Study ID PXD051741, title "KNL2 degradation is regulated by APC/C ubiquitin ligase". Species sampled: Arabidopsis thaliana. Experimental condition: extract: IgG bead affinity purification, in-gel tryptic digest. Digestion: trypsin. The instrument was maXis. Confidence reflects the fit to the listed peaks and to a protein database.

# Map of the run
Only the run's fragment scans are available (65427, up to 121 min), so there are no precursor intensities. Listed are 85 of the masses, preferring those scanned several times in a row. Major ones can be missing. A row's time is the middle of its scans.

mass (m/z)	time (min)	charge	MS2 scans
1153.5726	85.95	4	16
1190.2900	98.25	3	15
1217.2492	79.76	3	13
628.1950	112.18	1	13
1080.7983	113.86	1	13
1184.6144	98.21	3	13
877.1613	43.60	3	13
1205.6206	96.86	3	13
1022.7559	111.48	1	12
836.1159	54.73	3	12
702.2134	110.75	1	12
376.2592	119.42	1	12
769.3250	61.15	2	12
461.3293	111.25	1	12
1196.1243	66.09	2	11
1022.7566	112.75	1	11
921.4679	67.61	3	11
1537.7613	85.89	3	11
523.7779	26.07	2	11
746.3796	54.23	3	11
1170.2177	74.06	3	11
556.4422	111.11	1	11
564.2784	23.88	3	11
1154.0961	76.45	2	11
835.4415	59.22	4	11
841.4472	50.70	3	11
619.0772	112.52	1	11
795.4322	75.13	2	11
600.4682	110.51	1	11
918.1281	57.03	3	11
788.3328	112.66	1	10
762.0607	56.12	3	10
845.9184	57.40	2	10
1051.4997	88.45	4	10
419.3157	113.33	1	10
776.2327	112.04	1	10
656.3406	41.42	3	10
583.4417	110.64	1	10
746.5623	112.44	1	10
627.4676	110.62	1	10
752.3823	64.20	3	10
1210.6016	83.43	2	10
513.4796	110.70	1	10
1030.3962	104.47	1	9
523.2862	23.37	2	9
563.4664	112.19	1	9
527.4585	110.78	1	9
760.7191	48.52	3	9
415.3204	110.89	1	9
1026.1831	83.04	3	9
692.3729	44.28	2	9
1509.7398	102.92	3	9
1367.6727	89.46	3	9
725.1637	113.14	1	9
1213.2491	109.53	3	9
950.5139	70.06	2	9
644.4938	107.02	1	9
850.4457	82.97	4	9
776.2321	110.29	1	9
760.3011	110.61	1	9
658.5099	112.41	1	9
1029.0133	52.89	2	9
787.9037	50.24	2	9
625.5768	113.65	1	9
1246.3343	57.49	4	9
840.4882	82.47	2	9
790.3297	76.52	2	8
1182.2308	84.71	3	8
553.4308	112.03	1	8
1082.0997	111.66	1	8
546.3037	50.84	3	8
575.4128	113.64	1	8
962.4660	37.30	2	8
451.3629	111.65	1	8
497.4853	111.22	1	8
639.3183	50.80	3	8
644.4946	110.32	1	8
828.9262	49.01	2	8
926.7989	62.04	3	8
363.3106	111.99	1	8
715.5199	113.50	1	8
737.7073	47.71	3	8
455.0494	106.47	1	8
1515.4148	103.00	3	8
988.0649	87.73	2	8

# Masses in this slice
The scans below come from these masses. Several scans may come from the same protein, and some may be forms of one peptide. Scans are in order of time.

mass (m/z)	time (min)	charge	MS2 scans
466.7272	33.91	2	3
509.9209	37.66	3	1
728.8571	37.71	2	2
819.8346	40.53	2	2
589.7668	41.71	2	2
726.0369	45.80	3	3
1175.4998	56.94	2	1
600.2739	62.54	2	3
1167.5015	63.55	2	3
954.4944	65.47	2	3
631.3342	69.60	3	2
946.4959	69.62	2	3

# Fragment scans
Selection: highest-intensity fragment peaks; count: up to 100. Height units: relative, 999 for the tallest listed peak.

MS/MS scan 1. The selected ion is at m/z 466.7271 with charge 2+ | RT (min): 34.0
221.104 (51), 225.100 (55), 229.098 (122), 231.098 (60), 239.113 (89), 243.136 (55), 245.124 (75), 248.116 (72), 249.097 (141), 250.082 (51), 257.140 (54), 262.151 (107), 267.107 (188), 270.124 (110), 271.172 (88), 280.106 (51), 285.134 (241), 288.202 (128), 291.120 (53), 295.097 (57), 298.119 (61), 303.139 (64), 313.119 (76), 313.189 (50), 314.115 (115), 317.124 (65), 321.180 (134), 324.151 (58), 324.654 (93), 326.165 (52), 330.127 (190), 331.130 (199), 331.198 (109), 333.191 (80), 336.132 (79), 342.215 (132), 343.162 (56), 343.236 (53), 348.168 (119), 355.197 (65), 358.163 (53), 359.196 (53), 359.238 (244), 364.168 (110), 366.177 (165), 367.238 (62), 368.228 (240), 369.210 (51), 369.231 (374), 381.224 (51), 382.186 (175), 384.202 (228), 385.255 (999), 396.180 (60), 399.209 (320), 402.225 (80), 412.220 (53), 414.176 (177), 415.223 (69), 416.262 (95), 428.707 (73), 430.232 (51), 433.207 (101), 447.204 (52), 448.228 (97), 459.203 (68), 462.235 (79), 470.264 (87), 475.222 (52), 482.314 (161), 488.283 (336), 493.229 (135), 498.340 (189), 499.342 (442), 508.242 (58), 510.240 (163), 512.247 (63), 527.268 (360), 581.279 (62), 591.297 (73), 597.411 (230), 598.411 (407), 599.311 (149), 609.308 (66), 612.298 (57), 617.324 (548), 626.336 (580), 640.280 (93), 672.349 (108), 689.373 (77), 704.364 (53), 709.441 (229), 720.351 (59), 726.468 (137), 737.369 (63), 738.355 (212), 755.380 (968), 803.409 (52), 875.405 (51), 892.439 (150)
Hits:
  EWEEALR	0.90
Source protein: Elongator complex protein 1 (ELP1, Q9FNA4)
Peak labels:
m/z 271.172: y2-NH3
m/z 288.202: y2
m/z 298.119: b2-H2O
m/z 342.215: y3-NH3
m/z 359.238: y3
m/z 470.264: y4-H2O
m/z 488.283: y4
m/z 599.311: y5-H2O
m/z 617.324: y5
m/z 803.409: y6

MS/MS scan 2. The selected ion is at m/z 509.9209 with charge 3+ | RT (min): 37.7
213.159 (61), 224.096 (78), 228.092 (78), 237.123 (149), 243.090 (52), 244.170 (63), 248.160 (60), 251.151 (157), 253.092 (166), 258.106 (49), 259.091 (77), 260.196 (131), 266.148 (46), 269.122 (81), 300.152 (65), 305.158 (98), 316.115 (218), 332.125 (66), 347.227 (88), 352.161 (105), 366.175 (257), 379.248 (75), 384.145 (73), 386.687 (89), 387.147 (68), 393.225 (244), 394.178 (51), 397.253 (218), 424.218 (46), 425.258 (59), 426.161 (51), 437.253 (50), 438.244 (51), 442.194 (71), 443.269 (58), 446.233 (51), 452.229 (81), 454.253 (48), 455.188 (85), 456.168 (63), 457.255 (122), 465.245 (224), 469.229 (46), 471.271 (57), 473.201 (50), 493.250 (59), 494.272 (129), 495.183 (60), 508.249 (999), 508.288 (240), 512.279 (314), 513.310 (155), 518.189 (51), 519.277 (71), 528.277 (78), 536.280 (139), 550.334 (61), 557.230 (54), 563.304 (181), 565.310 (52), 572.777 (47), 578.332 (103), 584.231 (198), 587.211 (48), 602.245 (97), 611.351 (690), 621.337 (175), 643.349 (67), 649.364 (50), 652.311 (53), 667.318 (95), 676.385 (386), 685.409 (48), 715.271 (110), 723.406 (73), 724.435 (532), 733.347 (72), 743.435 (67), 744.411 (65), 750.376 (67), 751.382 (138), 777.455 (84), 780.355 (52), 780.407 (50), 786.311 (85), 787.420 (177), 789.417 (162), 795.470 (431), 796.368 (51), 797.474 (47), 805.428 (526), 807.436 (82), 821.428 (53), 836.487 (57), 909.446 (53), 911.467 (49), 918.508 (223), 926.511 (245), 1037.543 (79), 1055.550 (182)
Hits:
  AGSAGEEMALVDHLK	0.99
Source protein: Elongator complex protein 1 (ELP1, Q9FNA4)
Peak labels:
m/z 258.106: int(AGE)
m/z 260.196: y2
m/z 269.122: b4-H2O
m/z 316.115: int(GEE)
m/z 332.125: int(EMA)
m/z 352.161: int(VDH)
m/z 366.175: int(DHL)
m/z 387.147: int(AGEE)
m/z 397.253: y3
m/z 455.188: b6-H2O
m/z 465.245: int(LVDH)
m/z 473.201: b6
m/z 494.272: y4-H2O
m/z 512.279: y4
m/z 519.277: y9-H2O(2+)
m/z 528.277: y9(2+)
m/z 584.231: b7-H2O
m/z 602.245: b7
m/z 611.351: y5
m/z 715.271: b8-H2O
m/z 724.435: y6
m/z 777.455: y7-H2O
m/z 786.311: b9-H2O
m/z 795.470: y7
m/z 926.511: y8
m/z 1037.543: y9-H2O
m/z 1055.550: y9
Looks chimeric with: VLELSESLK, 2+, precursor 509.30. Ions: b2 213.159, y3 347.227, y5 563.304, y6 676.385, y7 805.428, y8 918.508

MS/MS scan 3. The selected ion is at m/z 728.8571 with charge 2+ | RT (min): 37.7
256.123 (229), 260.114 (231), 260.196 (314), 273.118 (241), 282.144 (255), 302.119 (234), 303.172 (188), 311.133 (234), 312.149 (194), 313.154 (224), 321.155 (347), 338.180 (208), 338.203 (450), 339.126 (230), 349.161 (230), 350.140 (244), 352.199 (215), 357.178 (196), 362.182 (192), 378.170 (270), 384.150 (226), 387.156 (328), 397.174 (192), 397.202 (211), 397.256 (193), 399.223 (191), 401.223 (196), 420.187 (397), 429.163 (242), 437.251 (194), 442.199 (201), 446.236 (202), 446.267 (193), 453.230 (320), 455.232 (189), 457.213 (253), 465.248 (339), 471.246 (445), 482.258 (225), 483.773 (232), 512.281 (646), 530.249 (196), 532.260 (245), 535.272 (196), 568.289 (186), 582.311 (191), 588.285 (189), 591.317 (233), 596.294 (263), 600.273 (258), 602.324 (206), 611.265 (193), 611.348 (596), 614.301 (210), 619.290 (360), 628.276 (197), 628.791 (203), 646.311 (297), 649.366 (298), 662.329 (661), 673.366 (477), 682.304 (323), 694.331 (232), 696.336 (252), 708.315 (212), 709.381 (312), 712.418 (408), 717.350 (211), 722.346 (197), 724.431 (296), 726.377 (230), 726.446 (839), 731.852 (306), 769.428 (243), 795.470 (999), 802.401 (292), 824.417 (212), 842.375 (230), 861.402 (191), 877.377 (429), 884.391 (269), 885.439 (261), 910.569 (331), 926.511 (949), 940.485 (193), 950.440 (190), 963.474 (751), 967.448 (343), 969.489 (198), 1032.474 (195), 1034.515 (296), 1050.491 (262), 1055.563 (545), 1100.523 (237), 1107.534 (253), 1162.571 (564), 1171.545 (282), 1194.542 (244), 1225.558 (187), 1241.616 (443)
Relative to scan 2, this peptide measures about 71.04 Da lighter. The peaks in common include scan 2's y2, y3, y4, y5, y6, y7 and y8.
Hits:
  GSAGEEMALVDHLK	0.99
Source protein: Elongator complex protein 1 (ELP1, Q9FNA4)
Peak labels:
m/z 260.196: y2
m/z 273.118: b4
m/z 384.150: b5-H2O
m/z 397.256: y3
m/z 512.281: y4
m/z 611.348: y5
m/z 724.431: y6
m/z 795.470: y7
m/z 926.511: y8
m/z 1241.616: y11

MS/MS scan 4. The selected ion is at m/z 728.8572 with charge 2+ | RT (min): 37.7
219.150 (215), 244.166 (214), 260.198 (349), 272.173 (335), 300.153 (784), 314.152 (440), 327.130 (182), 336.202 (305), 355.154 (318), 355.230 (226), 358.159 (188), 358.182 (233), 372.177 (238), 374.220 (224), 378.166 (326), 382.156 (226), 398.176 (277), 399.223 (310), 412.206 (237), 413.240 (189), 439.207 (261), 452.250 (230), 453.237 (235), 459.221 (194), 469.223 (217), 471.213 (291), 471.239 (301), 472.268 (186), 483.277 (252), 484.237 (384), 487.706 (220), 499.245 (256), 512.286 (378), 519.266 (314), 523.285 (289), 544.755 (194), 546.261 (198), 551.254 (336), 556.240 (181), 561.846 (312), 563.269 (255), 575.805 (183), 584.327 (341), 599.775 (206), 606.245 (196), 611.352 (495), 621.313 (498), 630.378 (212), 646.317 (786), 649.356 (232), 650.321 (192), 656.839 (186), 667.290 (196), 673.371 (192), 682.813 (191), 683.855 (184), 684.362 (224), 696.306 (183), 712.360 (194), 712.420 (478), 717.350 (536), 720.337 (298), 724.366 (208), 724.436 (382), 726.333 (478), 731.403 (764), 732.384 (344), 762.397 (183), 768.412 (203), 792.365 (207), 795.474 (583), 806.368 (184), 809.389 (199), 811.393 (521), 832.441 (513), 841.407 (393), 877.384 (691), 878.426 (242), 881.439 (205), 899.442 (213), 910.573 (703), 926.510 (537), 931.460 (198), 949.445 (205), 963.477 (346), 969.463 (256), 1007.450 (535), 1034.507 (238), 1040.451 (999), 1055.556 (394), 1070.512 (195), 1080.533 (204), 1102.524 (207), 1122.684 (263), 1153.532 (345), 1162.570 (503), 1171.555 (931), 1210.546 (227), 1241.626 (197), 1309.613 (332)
The same precursor as scan 3 and at about the same time. Recurring here: scan 3's y2, y4, y5, y6, y7, y8 and y11.
Hits:
  GSAGEEMALVDHLK	0.90
Source protein: Elongator complex protein 1 (ELP1, Q9FNA4)
Peak labels:
m/z 260.198: y2
m/z 512.286: y4
m/z 611.352: y5
m/z 621.313: y11(2+)
m/z 656.839: y12(2+)
m/z 720.337: precursor-NH3(2+)
m/z 724.436: y6
m/z 795.474: y7
m/z 926.510: y8
m/z 1055.556: y9
m/z 1241.626: y11

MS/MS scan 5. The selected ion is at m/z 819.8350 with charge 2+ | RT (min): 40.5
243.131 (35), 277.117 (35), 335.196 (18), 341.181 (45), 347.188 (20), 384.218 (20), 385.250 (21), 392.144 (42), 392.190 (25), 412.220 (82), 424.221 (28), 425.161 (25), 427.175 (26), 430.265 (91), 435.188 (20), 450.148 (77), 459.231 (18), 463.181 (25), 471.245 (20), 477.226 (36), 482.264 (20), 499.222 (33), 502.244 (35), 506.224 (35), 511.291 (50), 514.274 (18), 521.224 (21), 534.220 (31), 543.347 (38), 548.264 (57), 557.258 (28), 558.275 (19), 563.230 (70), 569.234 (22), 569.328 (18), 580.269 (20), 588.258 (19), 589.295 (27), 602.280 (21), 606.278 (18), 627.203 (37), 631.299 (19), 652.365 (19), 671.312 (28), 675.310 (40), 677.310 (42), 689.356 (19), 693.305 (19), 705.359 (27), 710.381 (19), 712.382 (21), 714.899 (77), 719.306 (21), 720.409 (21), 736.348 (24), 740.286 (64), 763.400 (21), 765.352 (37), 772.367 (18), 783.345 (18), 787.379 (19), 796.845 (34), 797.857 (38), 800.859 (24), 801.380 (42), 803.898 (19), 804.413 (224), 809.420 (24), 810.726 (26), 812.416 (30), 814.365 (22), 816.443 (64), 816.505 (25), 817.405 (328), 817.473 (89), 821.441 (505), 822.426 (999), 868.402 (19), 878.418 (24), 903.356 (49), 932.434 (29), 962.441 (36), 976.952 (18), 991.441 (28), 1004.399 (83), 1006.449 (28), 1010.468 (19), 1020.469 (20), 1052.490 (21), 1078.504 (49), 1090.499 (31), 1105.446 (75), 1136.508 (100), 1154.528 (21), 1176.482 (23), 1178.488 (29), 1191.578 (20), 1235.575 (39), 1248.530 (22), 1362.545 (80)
Hits:
  FEDAATTYLC(cam)C(cam)C(cam)K	0.90
Source protein: Elongator complex protein 1 (ELP1, Q9FNA4)
Peak labels:
m/z 277.117: b2
m/z 392.144: b3
m/z 435.188: a4
m/z 450.148: y3-NH3
m/z 463.181: b4
m/z 506.224: a5
m/z 534.220: b5
m/z 627.203: y4
m/z 740.286: y5
m/z 903.356: y6
m/z 1004.399: y7
m/z 1105.446: y8
m/z 1176.482: y9
m/z 1362.545: y11

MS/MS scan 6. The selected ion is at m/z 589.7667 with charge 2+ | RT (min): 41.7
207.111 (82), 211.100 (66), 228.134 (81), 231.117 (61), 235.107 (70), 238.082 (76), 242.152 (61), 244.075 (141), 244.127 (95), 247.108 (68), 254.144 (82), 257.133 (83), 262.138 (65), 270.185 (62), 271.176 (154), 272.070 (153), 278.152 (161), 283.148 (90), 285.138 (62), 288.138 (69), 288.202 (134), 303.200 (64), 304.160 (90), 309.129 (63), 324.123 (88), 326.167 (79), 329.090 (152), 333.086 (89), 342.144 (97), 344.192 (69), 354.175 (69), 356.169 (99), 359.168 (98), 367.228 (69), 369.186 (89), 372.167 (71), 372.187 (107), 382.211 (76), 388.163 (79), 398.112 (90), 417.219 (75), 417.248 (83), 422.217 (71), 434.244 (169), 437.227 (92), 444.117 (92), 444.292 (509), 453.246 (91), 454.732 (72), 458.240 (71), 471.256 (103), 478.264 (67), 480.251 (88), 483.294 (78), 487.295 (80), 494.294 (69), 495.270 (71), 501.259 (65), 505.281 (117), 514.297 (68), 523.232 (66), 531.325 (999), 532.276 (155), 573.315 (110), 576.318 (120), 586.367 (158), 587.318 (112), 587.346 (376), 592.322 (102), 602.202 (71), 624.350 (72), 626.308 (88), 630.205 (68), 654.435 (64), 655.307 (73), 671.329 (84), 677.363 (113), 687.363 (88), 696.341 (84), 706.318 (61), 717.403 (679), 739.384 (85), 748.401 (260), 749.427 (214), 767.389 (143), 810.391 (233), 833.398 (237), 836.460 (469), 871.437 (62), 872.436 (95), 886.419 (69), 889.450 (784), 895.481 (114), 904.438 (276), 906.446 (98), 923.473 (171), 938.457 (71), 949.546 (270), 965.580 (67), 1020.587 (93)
Hits:
  EC(cam)GDWSGVLR	0.99
Source protein: Elongator complex protein 1 (ELP1, Q9FNA4)
Peak labels:
m/z 244.127: int(SGV)
m/z 271.176: y2-NH3
m/z 272.070: b2-H2O
m/z 288.202: y2
m/z 329.090: b3-H2O
m/z 333.086: int(C(cam)GD)
m/z 444.117: b4-H2O
m/z 444.292: y4
m/z 514.297: y5-NH3
m/z 531.325: y5
m/z 717.403: y6
m/z 871.437: y8-H2O
m/z 889.450: y8
Looks chimeric with: GVMITHGNLVATAAGVMK, 3+, precursor 590.65. Ions: y2 278.152, b3 288.138, y4 434.244, y5 505.281, y6 576.318, y7 677.363, y8 748.401, b8 810.391, b9 923.473

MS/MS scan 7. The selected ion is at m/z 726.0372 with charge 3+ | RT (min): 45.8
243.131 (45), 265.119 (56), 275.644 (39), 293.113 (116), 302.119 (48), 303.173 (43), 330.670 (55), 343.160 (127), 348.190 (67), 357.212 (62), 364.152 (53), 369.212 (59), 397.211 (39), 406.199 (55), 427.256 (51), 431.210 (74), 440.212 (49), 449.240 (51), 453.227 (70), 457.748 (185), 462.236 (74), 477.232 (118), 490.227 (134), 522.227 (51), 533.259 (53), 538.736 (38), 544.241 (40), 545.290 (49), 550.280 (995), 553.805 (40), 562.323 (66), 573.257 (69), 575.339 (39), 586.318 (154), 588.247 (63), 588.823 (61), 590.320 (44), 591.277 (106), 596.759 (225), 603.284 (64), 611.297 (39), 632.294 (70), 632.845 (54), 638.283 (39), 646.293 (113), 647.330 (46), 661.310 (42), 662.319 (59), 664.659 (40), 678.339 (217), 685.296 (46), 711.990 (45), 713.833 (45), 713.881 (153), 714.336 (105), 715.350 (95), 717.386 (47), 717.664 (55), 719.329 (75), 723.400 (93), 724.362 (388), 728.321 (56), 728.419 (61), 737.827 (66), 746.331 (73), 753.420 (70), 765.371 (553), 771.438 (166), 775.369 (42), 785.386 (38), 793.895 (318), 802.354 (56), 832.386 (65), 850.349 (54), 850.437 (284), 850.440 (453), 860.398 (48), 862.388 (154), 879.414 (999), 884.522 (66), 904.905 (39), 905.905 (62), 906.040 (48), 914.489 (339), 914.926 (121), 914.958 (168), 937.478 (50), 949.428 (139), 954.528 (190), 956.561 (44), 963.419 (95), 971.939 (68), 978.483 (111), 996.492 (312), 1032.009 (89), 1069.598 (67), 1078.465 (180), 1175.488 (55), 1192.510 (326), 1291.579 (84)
Hits:
  LAYELC(cam)EEVNALGKPAEAAK	0.99
Source protein: Elongator complex protein 1 (ELP1, Q9FNA4)
Peak labels:
m/z 348.190: b3
m/z 449.240: a4
m/z 477.232: b4
m/z 562.323: a5
m/z 586.318: y6
m/z 590.320: b5
m/z 664.659: y18(3+)
m/z 713.881: y14(2+)
m/z 753.420: y8-H2O
m/z 771.438: y8
m/z 785.386: y15-NH3(2+)
m/z 793.895: y15(2+)
m/z 850.437: y16(2+)
m/z 884.522: y9
m/z 914.958: y17(2+)
m/z 996.492: y18(2+)
m/z 1032.009: y19(2+)
m/z 1069.598: y11

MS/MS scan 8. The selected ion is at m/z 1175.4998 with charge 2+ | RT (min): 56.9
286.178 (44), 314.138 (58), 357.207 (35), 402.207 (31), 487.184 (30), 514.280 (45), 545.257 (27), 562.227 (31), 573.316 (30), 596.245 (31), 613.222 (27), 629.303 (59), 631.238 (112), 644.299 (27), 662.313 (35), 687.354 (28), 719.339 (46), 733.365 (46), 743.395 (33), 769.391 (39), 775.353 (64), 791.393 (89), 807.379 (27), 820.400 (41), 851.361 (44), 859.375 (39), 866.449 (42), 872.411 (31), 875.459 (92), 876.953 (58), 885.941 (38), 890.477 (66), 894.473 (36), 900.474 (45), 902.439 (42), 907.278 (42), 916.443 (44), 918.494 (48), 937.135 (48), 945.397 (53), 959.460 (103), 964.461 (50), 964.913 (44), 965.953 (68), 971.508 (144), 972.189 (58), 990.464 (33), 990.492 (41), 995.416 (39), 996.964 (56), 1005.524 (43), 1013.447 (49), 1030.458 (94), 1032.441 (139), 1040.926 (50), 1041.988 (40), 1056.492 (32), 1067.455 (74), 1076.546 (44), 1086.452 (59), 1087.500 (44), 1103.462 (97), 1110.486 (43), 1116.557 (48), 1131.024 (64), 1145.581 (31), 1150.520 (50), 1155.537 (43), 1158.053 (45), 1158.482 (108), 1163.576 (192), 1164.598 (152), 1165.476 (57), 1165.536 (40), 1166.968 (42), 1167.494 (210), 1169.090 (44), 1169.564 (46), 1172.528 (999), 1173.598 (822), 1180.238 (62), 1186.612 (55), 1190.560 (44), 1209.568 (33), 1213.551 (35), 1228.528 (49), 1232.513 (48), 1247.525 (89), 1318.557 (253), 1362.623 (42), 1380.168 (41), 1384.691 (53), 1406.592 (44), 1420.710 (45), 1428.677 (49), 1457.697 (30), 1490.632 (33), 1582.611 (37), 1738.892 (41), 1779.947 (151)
Hits:
  SVVDLDDDTASEASSNLSGM(ox)SAY	0.90
Source protein: Elongator complex protein 1 (ELP1, Q9FNA4)
Peak labels:
m/z 286.178: b3
m/z 487.184: y4
m/z 514.280: b5
m/z 613.222: y6-H2O
m/z 629.303: b6
m/z 631.238: y6
m/z 859.375: b8
m/z 945.397: y9
m/z 1013.447: b10-H2O
m/z 1032.441: y10
m/z 1086.452: y11-NH3
m/z 1103.462: y11
m/z 1166.968: precursor-NH3(2+)
m/z 1232.513: y12
m/z 1247.525: b12
m/z 1318.557: b13

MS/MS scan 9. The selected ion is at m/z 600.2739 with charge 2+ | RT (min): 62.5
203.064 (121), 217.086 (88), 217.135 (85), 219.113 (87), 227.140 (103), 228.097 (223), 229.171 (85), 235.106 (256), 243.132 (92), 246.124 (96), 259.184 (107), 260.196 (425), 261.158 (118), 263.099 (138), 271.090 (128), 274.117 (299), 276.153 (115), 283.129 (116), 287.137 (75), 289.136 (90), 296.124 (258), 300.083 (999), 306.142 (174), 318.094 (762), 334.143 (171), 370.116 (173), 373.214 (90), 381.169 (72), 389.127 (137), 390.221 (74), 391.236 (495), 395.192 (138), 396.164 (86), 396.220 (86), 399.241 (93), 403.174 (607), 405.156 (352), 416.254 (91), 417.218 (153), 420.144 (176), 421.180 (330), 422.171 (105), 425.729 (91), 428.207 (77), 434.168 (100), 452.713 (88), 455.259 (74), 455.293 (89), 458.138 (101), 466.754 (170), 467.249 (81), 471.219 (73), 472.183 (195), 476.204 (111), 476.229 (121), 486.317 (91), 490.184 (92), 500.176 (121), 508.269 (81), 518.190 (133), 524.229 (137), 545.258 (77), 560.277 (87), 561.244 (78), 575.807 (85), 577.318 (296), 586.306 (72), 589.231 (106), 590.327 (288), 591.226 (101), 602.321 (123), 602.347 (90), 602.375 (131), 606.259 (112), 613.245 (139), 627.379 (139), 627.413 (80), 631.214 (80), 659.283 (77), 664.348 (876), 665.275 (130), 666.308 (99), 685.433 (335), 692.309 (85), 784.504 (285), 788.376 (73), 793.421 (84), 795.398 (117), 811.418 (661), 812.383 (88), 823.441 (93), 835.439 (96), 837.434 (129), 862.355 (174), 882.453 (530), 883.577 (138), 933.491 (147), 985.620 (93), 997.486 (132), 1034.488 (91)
Hits:
  DSDAFSWMLK	0.99
Source protein: Elongator complex protein 1 (ELP1, Q9FNA4)
Peak labels:
m/z 203.064: b2
m/z 260.196: y2
m/z 300.083: b3-H2O
m/z 306.142: int(AFS)
m/z 318.094: b3
m/z 389.127: b4
m/z 391.236: y3
m/z 405.156: int(SWM)
m/z 518.190: b5-H2O
m/z 577.318: y4
m/z 664.348: y5
m/z 793.421: y6-H2O
m/z 811.418: y6
m/z 882.453: y7
m/z 997.486: y8

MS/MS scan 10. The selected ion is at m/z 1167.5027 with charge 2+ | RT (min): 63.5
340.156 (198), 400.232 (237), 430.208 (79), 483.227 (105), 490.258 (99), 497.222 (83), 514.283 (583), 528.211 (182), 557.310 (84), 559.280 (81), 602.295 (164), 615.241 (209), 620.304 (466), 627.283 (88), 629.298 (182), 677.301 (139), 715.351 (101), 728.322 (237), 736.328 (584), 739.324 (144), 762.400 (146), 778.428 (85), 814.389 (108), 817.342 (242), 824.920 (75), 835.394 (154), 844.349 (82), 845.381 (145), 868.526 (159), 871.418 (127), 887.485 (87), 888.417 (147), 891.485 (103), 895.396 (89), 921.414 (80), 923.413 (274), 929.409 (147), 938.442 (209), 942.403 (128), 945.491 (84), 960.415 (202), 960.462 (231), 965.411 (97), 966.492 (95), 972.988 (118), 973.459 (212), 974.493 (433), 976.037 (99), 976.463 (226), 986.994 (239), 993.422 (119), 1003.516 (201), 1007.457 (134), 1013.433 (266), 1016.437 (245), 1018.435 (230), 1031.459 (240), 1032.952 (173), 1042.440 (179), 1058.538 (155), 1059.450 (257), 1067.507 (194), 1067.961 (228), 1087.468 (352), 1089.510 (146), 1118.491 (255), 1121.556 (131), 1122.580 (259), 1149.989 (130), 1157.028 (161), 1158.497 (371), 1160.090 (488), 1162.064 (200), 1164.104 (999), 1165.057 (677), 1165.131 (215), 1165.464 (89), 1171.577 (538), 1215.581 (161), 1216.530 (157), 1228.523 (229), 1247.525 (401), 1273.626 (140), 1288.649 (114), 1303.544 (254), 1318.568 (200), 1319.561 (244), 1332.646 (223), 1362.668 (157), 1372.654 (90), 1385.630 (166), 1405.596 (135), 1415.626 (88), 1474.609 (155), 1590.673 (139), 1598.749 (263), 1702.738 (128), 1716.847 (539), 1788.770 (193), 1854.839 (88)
Against scan 8, this peptide measures about 15.99 Da lighter. Shared peaks include scan 8's b5, b12 and b13. Shifted by that mass: that scan's y6 to 615.241, y9 to 929.409, y10 to 1016.437, y11 to 1087.468, y12 to 1216.530.
Hits:
  SVVDLDDDTASEASSNLSGMSAY	0.99
Source protein: Elongator complex protein 1 (ELP1, Q9FNA4)
Peak labels:
m/z 340.156: y3
m/z 514.283: b5
m/z 528.211: y5
m/z 615.241: y6
m/z 728.322: y7
m/z 929.409: y9
m/z 942.403: b9-H2O
m/z 960.415: b9
m/z 1013.433: b10-H2O
m/z 1016.437: y10
m/z 1031.459: b10
m/z 1087.468: y11
m/z 1118.491: b11
m/z 1158.497: precursor-H2O(2+)
m/z 1216.530: y12
m/z 1247.525: b12
m/z 1303.544: y13
m/z 1318.568: b13
m/z 1319.561: b13 13C
m/z 1405.596: b14
m/z 1474.609: b15-H2O
m/z 1590.673: y16
m/z 1702.738: b17-NH3
m/z 1788.770: b18-H2O

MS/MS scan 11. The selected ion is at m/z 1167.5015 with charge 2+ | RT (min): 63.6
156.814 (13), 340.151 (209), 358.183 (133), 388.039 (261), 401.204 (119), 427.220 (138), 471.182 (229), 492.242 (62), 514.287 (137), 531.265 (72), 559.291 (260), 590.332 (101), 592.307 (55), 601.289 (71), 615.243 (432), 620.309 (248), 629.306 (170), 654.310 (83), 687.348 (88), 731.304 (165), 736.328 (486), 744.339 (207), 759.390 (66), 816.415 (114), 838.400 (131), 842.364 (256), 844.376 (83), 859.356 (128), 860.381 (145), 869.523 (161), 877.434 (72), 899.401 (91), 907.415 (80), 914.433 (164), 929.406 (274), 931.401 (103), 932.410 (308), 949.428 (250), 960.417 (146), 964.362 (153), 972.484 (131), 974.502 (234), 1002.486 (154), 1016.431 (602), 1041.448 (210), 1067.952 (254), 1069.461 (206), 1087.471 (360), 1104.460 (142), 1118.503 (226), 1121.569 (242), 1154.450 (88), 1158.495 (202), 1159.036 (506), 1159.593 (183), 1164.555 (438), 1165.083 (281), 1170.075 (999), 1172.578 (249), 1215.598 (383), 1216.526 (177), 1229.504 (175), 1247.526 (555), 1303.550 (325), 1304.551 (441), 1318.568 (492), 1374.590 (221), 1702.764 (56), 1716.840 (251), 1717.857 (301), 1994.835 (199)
Same precursor as scan 10 and at about the same time. Recurring here: scan 10's b13, y3, y6, y9, y10, y11, y12 and y13.
Hits:
  SVVDLDDDTASEASSNLSGMSAY	0.99
Source protein: Elongator complex protein 1 (ELP1, Q9FNA4)
Peak labels:
m/z 340.151: y3
m/z 401.204: b4
m/z 471.182: y4
m/z 514.287: b5
m/z 615.243: y6
m/z 629.306: b6
m/z 744.339: b7
m/z 842.364: y8
m/z 859.356: b8
m/z 929.406: y9
m/z 960.417: b9
m/z 1016.431: y10
m/z 1069.461: y11-H2O
m/z 1087.471: y11
m/z 1118.503: b11
m/z 1158.495: precursor-H2O(2+)
m/z 1216.526: y12
m/z 1229.504: b12-H2O
m/z 1247.526: b12
m/z 1303.550: y13
m/z 1304.551: y13 13C
m/z 1318.568: b13
m/z 1374.590: y14
m/z 1994.835: b20

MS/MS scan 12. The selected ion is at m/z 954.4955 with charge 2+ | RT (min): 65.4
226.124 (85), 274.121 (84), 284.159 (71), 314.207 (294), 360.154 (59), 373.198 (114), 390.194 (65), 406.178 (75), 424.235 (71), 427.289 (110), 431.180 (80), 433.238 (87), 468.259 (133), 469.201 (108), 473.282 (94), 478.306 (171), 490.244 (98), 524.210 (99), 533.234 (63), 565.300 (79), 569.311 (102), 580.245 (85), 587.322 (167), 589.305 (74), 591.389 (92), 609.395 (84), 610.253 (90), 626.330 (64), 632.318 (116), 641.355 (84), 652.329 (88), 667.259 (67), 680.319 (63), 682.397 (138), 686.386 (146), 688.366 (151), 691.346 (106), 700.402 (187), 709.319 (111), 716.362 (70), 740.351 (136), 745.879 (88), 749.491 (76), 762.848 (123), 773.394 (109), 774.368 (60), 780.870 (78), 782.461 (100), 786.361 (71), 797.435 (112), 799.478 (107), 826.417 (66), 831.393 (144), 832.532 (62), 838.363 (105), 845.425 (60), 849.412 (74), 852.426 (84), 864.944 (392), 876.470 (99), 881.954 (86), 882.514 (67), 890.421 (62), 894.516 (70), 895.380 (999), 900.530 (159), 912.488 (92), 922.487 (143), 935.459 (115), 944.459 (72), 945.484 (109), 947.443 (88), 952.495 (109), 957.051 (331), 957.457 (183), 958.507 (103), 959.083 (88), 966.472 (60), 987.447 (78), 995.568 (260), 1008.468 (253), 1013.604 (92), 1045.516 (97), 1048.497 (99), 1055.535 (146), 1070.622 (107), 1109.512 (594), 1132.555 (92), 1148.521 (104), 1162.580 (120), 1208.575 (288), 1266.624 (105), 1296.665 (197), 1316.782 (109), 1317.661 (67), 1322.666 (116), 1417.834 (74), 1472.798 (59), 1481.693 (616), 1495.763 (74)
Hits:
  SLLIC(cam)LVTLGEM(ox)ESAQK	0.99
Source protein: Elongator complex protein 1 (ELP1, Q9FNA4)
Peak labels:
m/z 314.207: b3
m/z 427.289: b4
m/z 433.238: y4
m/z 569.311: b5-H2O
m/z 587.322: b5
m/z 652.329: y12-H2O(2+)
m/z 682.397: b6-H2O
m/z 700.402: b6
m/z 709.319: y6
m/z 799.478: b7
m/z 838.363: y7
m/z 845.425: y15-H2O(2+)
m/z 882.514: b8-H2O
m/z 895.380: y8
m/z 900.530: b8
m/z 945.484: precursor-H2O(2+)
m/z 1008.468: y9
m/z 1013.604: b9
m/z 1045.516: y10-CH4SO
m/z 1070.622: b10
m/z 1109.512: y10
m/z 1208.575: y11
m/z 1481.693: y13

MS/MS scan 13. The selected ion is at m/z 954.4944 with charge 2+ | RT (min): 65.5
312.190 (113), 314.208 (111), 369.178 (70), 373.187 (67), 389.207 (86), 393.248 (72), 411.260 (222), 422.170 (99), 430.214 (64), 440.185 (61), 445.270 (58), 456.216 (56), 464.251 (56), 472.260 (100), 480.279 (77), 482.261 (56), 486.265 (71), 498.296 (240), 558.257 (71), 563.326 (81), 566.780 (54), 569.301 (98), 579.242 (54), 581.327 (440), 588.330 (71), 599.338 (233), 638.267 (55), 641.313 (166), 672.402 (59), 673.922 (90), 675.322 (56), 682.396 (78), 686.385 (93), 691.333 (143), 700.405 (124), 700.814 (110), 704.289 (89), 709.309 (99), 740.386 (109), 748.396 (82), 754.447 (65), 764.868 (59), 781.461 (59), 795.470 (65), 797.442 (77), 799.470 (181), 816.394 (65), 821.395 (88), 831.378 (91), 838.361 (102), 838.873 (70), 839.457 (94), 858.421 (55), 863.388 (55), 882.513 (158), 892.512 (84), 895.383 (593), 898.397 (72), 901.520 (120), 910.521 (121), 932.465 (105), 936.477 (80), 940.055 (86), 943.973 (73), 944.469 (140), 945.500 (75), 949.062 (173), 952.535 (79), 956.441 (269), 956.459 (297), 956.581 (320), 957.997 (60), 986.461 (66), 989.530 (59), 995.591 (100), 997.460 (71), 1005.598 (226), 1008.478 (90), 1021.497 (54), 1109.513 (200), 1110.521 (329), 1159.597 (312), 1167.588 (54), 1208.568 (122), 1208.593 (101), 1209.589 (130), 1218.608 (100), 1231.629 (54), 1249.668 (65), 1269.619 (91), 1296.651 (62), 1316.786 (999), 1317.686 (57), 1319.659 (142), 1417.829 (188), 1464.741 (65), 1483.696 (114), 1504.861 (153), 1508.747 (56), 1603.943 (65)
The same precursor as scan 12 and at about the same time. The peaks in common include that scan's b6, b7, y6, y7, y8, y9, y10 and y11.
Hits:
  SLLIC(cam)LVTLGEM(ox)ESAQK	0.90
Source protein: Elongator complex protein 1 (ELP1, Q9FNA4)
Peak labels:
m/z 314.208: b3
m/z 569.301: b5-H2O
m/z 682.396: b6-H2O
m/z 700.405: b6
m/z 709.309: y6
m/z 781.461: b7-H2O
m/z 799.470: b7
m/z 831.378: y8-CH4SO
m/z 838.361: y7
m/z 882.513: b8-H2O
m/z 895.383: y8
m/z 944.469: y9-CH4SO
m/z 945.500: precursor-H2O(2+)
m/z 995.591: b9-H2O
m/z 1008.478: y9
m/z 1109.513: y10
m/z 1208.593: y11
m/z 1209.589: y11 13C

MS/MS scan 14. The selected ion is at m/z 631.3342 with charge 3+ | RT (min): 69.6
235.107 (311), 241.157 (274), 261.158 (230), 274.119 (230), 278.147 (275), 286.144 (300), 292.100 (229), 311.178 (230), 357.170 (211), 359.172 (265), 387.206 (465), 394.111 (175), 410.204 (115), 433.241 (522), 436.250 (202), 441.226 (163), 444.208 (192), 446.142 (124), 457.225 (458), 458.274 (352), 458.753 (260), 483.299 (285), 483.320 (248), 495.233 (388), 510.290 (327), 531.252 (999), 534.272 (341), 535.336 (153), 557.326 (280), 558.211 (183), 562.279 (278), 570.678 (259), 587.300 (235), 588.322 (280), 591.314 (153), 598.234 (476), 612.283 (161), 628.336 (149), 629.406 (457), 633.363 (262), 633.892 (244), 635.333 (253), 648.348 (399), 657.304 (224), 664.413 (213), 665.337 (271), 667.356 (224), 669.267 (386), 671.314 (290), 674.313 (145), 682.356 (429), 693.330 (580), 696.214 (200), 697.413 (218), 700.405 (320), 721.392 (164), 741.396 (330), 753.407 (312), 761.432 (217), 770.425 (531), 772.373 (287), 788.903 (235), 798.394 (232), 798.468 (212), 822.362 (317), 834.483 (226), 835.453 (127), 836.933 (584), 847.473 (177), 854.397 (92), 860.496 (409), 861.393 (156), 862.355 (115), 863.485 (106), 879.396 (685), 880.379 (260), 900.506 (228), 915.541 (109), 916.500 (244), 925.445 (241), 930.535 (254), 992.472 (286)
Against scan 13, this peptide measures about 15.99 Da lighter. The peaks in common include that scan's b6. Shifted by that mass: that scan's y6 to 693.330, y7 to 822.362, y8 to 879.396, y9 to 992.472.
Hits:
  SLLIC(cam)LVTLGEMESAQK	0.90
Source protein: Elongator complex protein 1 (ELP1, Q9FNA4)
Peak labels:
m/z 433.241: y4
m/z 562.279: y5
m/z 693.330: y6
m/z 700.405: b6
m/z 822.362: y7
m/z 861.393: y8-H2O
m/z 862.355: y8-NH3
m/z 879.396: y8
m/z 900.506: b8
m/z 992.472: y9

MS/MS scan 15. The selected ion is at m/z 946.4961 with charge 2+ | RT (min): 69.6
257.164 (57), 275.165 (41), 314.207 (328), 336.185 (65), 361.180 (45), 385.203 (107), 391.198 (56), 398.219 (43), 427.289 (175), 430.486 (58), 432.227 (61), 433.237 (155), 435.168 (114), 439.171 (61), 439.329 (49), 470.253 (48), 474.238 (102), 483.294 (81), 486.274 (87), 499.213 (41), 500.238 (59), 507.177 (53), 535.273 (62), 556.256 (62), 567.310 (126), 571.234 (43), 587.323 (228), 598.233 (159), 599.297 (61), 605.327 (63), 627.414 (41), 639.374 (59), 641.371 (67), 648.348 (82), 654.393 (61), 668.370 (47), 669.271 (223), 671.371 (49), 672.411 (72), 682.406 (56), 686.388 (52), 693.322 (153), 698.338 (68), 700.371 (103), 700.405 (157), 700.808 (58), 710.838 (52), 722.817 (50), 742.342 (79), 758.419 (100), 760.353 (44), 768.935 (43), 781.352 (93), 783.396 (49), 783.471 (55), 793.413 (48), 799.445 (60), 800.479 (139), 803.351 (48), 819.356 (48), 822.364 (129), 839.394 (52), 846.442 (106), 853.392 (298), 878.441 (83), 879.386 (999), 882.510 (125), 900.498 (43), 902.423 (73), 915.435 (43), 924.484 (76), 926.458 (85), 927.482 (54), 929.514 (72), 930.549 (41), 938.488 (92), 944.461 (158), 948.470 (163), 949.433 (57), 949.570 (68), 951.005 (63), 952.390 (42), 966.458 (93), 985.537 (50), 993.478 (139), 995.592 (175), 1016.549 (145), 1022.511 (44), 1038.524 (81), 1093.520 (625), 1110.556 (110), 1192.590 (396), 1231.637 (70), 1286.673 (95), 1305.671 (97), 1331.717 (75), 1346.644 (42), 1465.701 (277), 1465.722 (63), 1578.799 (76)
The same neutral mass as scan 14, in a different charge state and at about the same time. Recurring here: that scan's b6, y4, y6, y7 and y8.
Hits:
  SLLIC(cam)LVTLGEMESAQK	0.99
Source protein: Elongator complex protein 1 (ELP1, Q9FNA4)
Peak labels:
m/z 314.207: b3
m/z 427.289: b4
m/z 433.237: y4
m/z 474.238: int(C(cam)LVT)
m/z 486.274: int(IC(cam)LV)
m/z 587.323: b5
m/z 672.411: a6
m/z 693.322: y6
m/z 700.405: b6
m/z 822.364: y7
m/z 846.442: y15(2+)
m/z 879.386: y8
m/z 882.510: b8-H2O
m/z 995.592: b9-H2O
m/z 1093.520: y10
m/z 1192.590: y11
m/z 1305.671: y12
m/z 1465.701: y13
m/z 1578.799: y14

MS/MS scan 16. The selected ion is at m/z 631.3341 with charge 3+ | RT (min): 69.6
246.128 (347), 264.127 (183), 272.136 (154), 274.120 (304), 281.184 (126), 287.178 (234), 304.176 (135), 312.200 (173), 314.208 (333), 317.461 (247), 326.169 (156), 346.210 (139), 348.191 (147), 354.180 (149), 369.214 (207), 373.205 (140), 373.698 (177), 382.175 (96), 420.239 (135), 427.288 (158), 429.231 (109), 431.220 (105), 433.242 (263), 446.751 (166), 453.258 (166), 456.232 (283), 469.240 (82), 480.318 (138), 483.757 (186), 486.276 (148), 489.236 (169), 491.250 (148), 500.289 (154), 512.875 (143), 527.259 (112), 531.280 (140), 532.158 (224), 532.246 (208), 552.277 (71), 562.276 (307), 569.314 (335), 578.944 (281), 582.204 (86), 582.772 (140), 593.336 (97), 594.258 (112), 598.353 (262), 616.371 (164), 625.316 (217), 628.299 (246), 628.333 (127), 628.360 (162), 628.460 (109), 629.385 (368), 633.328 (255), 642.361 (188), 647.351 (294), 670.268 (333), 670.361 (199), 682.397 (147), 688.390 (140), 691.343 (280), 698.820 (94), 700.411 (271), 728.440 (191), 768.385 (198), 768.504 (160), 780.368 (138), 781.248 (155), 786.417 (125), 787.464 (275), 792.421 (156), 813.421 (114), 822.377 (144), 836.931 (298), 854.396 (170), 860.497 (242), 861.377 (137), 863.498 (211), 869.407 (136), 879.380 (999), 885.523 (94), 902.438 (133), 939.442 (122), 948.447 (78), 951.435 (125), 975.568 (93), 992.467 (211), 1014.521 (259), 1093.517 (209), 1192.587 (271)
Same precursor as scan 14 and at about the same time. The peaks in common include that scan's b6, y4, y5, y7, y8 and y9.
Hits:
  SLLIC(cam)LVTLGEMESAQK	0.99
Source protein: Elongator complex protein 1 (ELP1, Q9FNA4)
Peak labels:
m/z 314.208: b3
m/z 346.210: y3
m/z 427.288: b4
m/z 433.242: y4
m/z 486.276: int(IC(cam)LV)
m/z 500.289: int(LLIC(cam))
m/z 562.276: y5
m/z 569.314: b5-H2O
m/z 682.397: b6-H2O
m/z 700.411: b6
m/z 822.377: y7
m/z 861.377: y8-H2O
m/z 879.380: y8
m/z 992.467: y9
m/z 1093.517: y10
m/z 1192.587: y11

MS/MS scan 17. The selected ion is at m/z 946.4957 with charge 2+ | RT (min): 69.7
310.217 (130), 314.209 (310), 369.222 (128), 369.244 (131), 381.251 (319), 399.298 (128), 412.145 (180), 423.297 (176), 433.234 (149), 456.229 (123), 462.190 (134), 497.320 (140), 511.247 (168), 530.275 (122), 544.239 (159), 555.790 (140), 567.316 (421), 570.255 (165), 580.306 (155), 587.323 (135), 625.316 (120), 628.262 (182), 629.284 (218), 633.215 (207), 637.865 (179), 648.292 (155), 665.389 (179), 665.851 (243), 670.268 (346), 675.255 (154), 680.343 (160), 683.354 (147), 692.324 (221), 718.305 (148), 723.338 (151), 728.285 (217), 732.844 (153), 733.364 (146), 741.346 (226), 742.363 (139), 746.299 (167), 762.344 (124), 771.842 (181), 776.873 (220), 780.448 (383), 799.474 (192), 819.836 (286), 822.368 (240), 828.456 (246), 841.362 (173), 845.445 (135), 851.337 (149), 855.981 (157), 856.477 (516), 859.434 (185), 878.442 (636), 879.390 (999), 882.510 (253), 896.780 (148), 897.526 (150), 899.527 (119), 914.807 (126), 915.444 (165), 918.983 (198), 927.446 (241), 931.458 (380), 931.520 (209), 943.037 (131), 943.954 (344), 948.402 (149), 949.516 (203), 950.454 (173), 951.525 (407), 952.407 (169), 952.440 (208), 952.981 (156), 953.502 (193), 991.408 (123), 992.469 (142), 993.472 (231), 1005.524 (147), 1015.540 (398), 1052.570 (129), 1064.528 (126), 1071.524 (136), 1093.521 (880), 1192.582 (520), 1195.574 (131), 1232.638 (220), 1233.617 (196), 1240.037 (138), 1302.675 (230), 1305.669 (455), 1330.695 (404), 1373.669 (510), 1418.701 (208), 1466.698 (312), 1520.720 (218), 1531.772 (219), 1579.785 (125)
The same precursor as scan 15 and at about the same time. Shared peaks include that scan's b3, b5, y4, y7, y8, y10, y11 and y12.
Hits:
  SLLIC(cam)LVTLGEMESAQK	0.99
Source protein: Elongator complex protein 1 (ELP1, Q9FNA4)
Peak labels:
m/z 314.209: b3
m/z 433.234: y4
m/z 587.323: b5
m/z 733.364: y13(2+)
m/z 799.474: b7
m/z 822.368: y7
m/z 879.390: y8
m/z 882.510: b8-H2O
m/z 992.469: y9
m/z 1093.521: y10
m/z 1192.582: y11
m/z 1305.669: y12
m/z 1330.695: b12

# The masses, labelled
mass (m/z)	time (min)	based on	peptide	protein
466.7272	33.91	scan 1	EWEEALR	ELP1
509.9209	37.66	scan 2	AGSAGEEMALVDHLK	ELP1
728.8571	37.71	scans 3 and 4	GSAGEEMALVDHLK	ELP1
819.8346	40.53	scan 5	FEDAATTYLC(cam)C(cam)C(cam)K	ELP1
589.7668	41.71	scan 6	EC(cam)GDWSGVLR	ELP1
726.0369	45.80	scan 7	LAYELC(cam)EEVNALGKPAEAAK	ELP1
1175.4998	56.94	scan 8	SVVDLDDDTASEASSNLSGM(ox)SAY	ELP1
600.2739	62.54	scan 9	DSDAFSWMLK	ELP1
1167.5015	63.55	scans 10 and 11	SVVDLDDDTASEASSNLSGMSAY	ELP1
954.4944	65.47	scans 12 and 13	SLLIC(cam)LVTLGEM(ox)ESAQK	ELP1
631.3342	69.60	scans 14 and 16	SLLIC(cam)LVTLGEMESAQK	ELP1
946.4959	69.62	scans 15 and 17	SLLIC(cam)LVTLGEMESAQK	ELP1

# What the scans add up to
- Scans 1, 2, 3, 4, 5, 6, 7, 8, 9, 10, 11, 12, 13, 14, 15, 16 and 17: 9 peptides of Elongator complex protein 1 (ELP1, Q9FNA4). These scans cover residues 1001-1013, 1023-1032, 1047-1066, 1087-1093, 1156-1178, 1213-1227, 1241-1257 and 1305-1314 of its 1319 residues.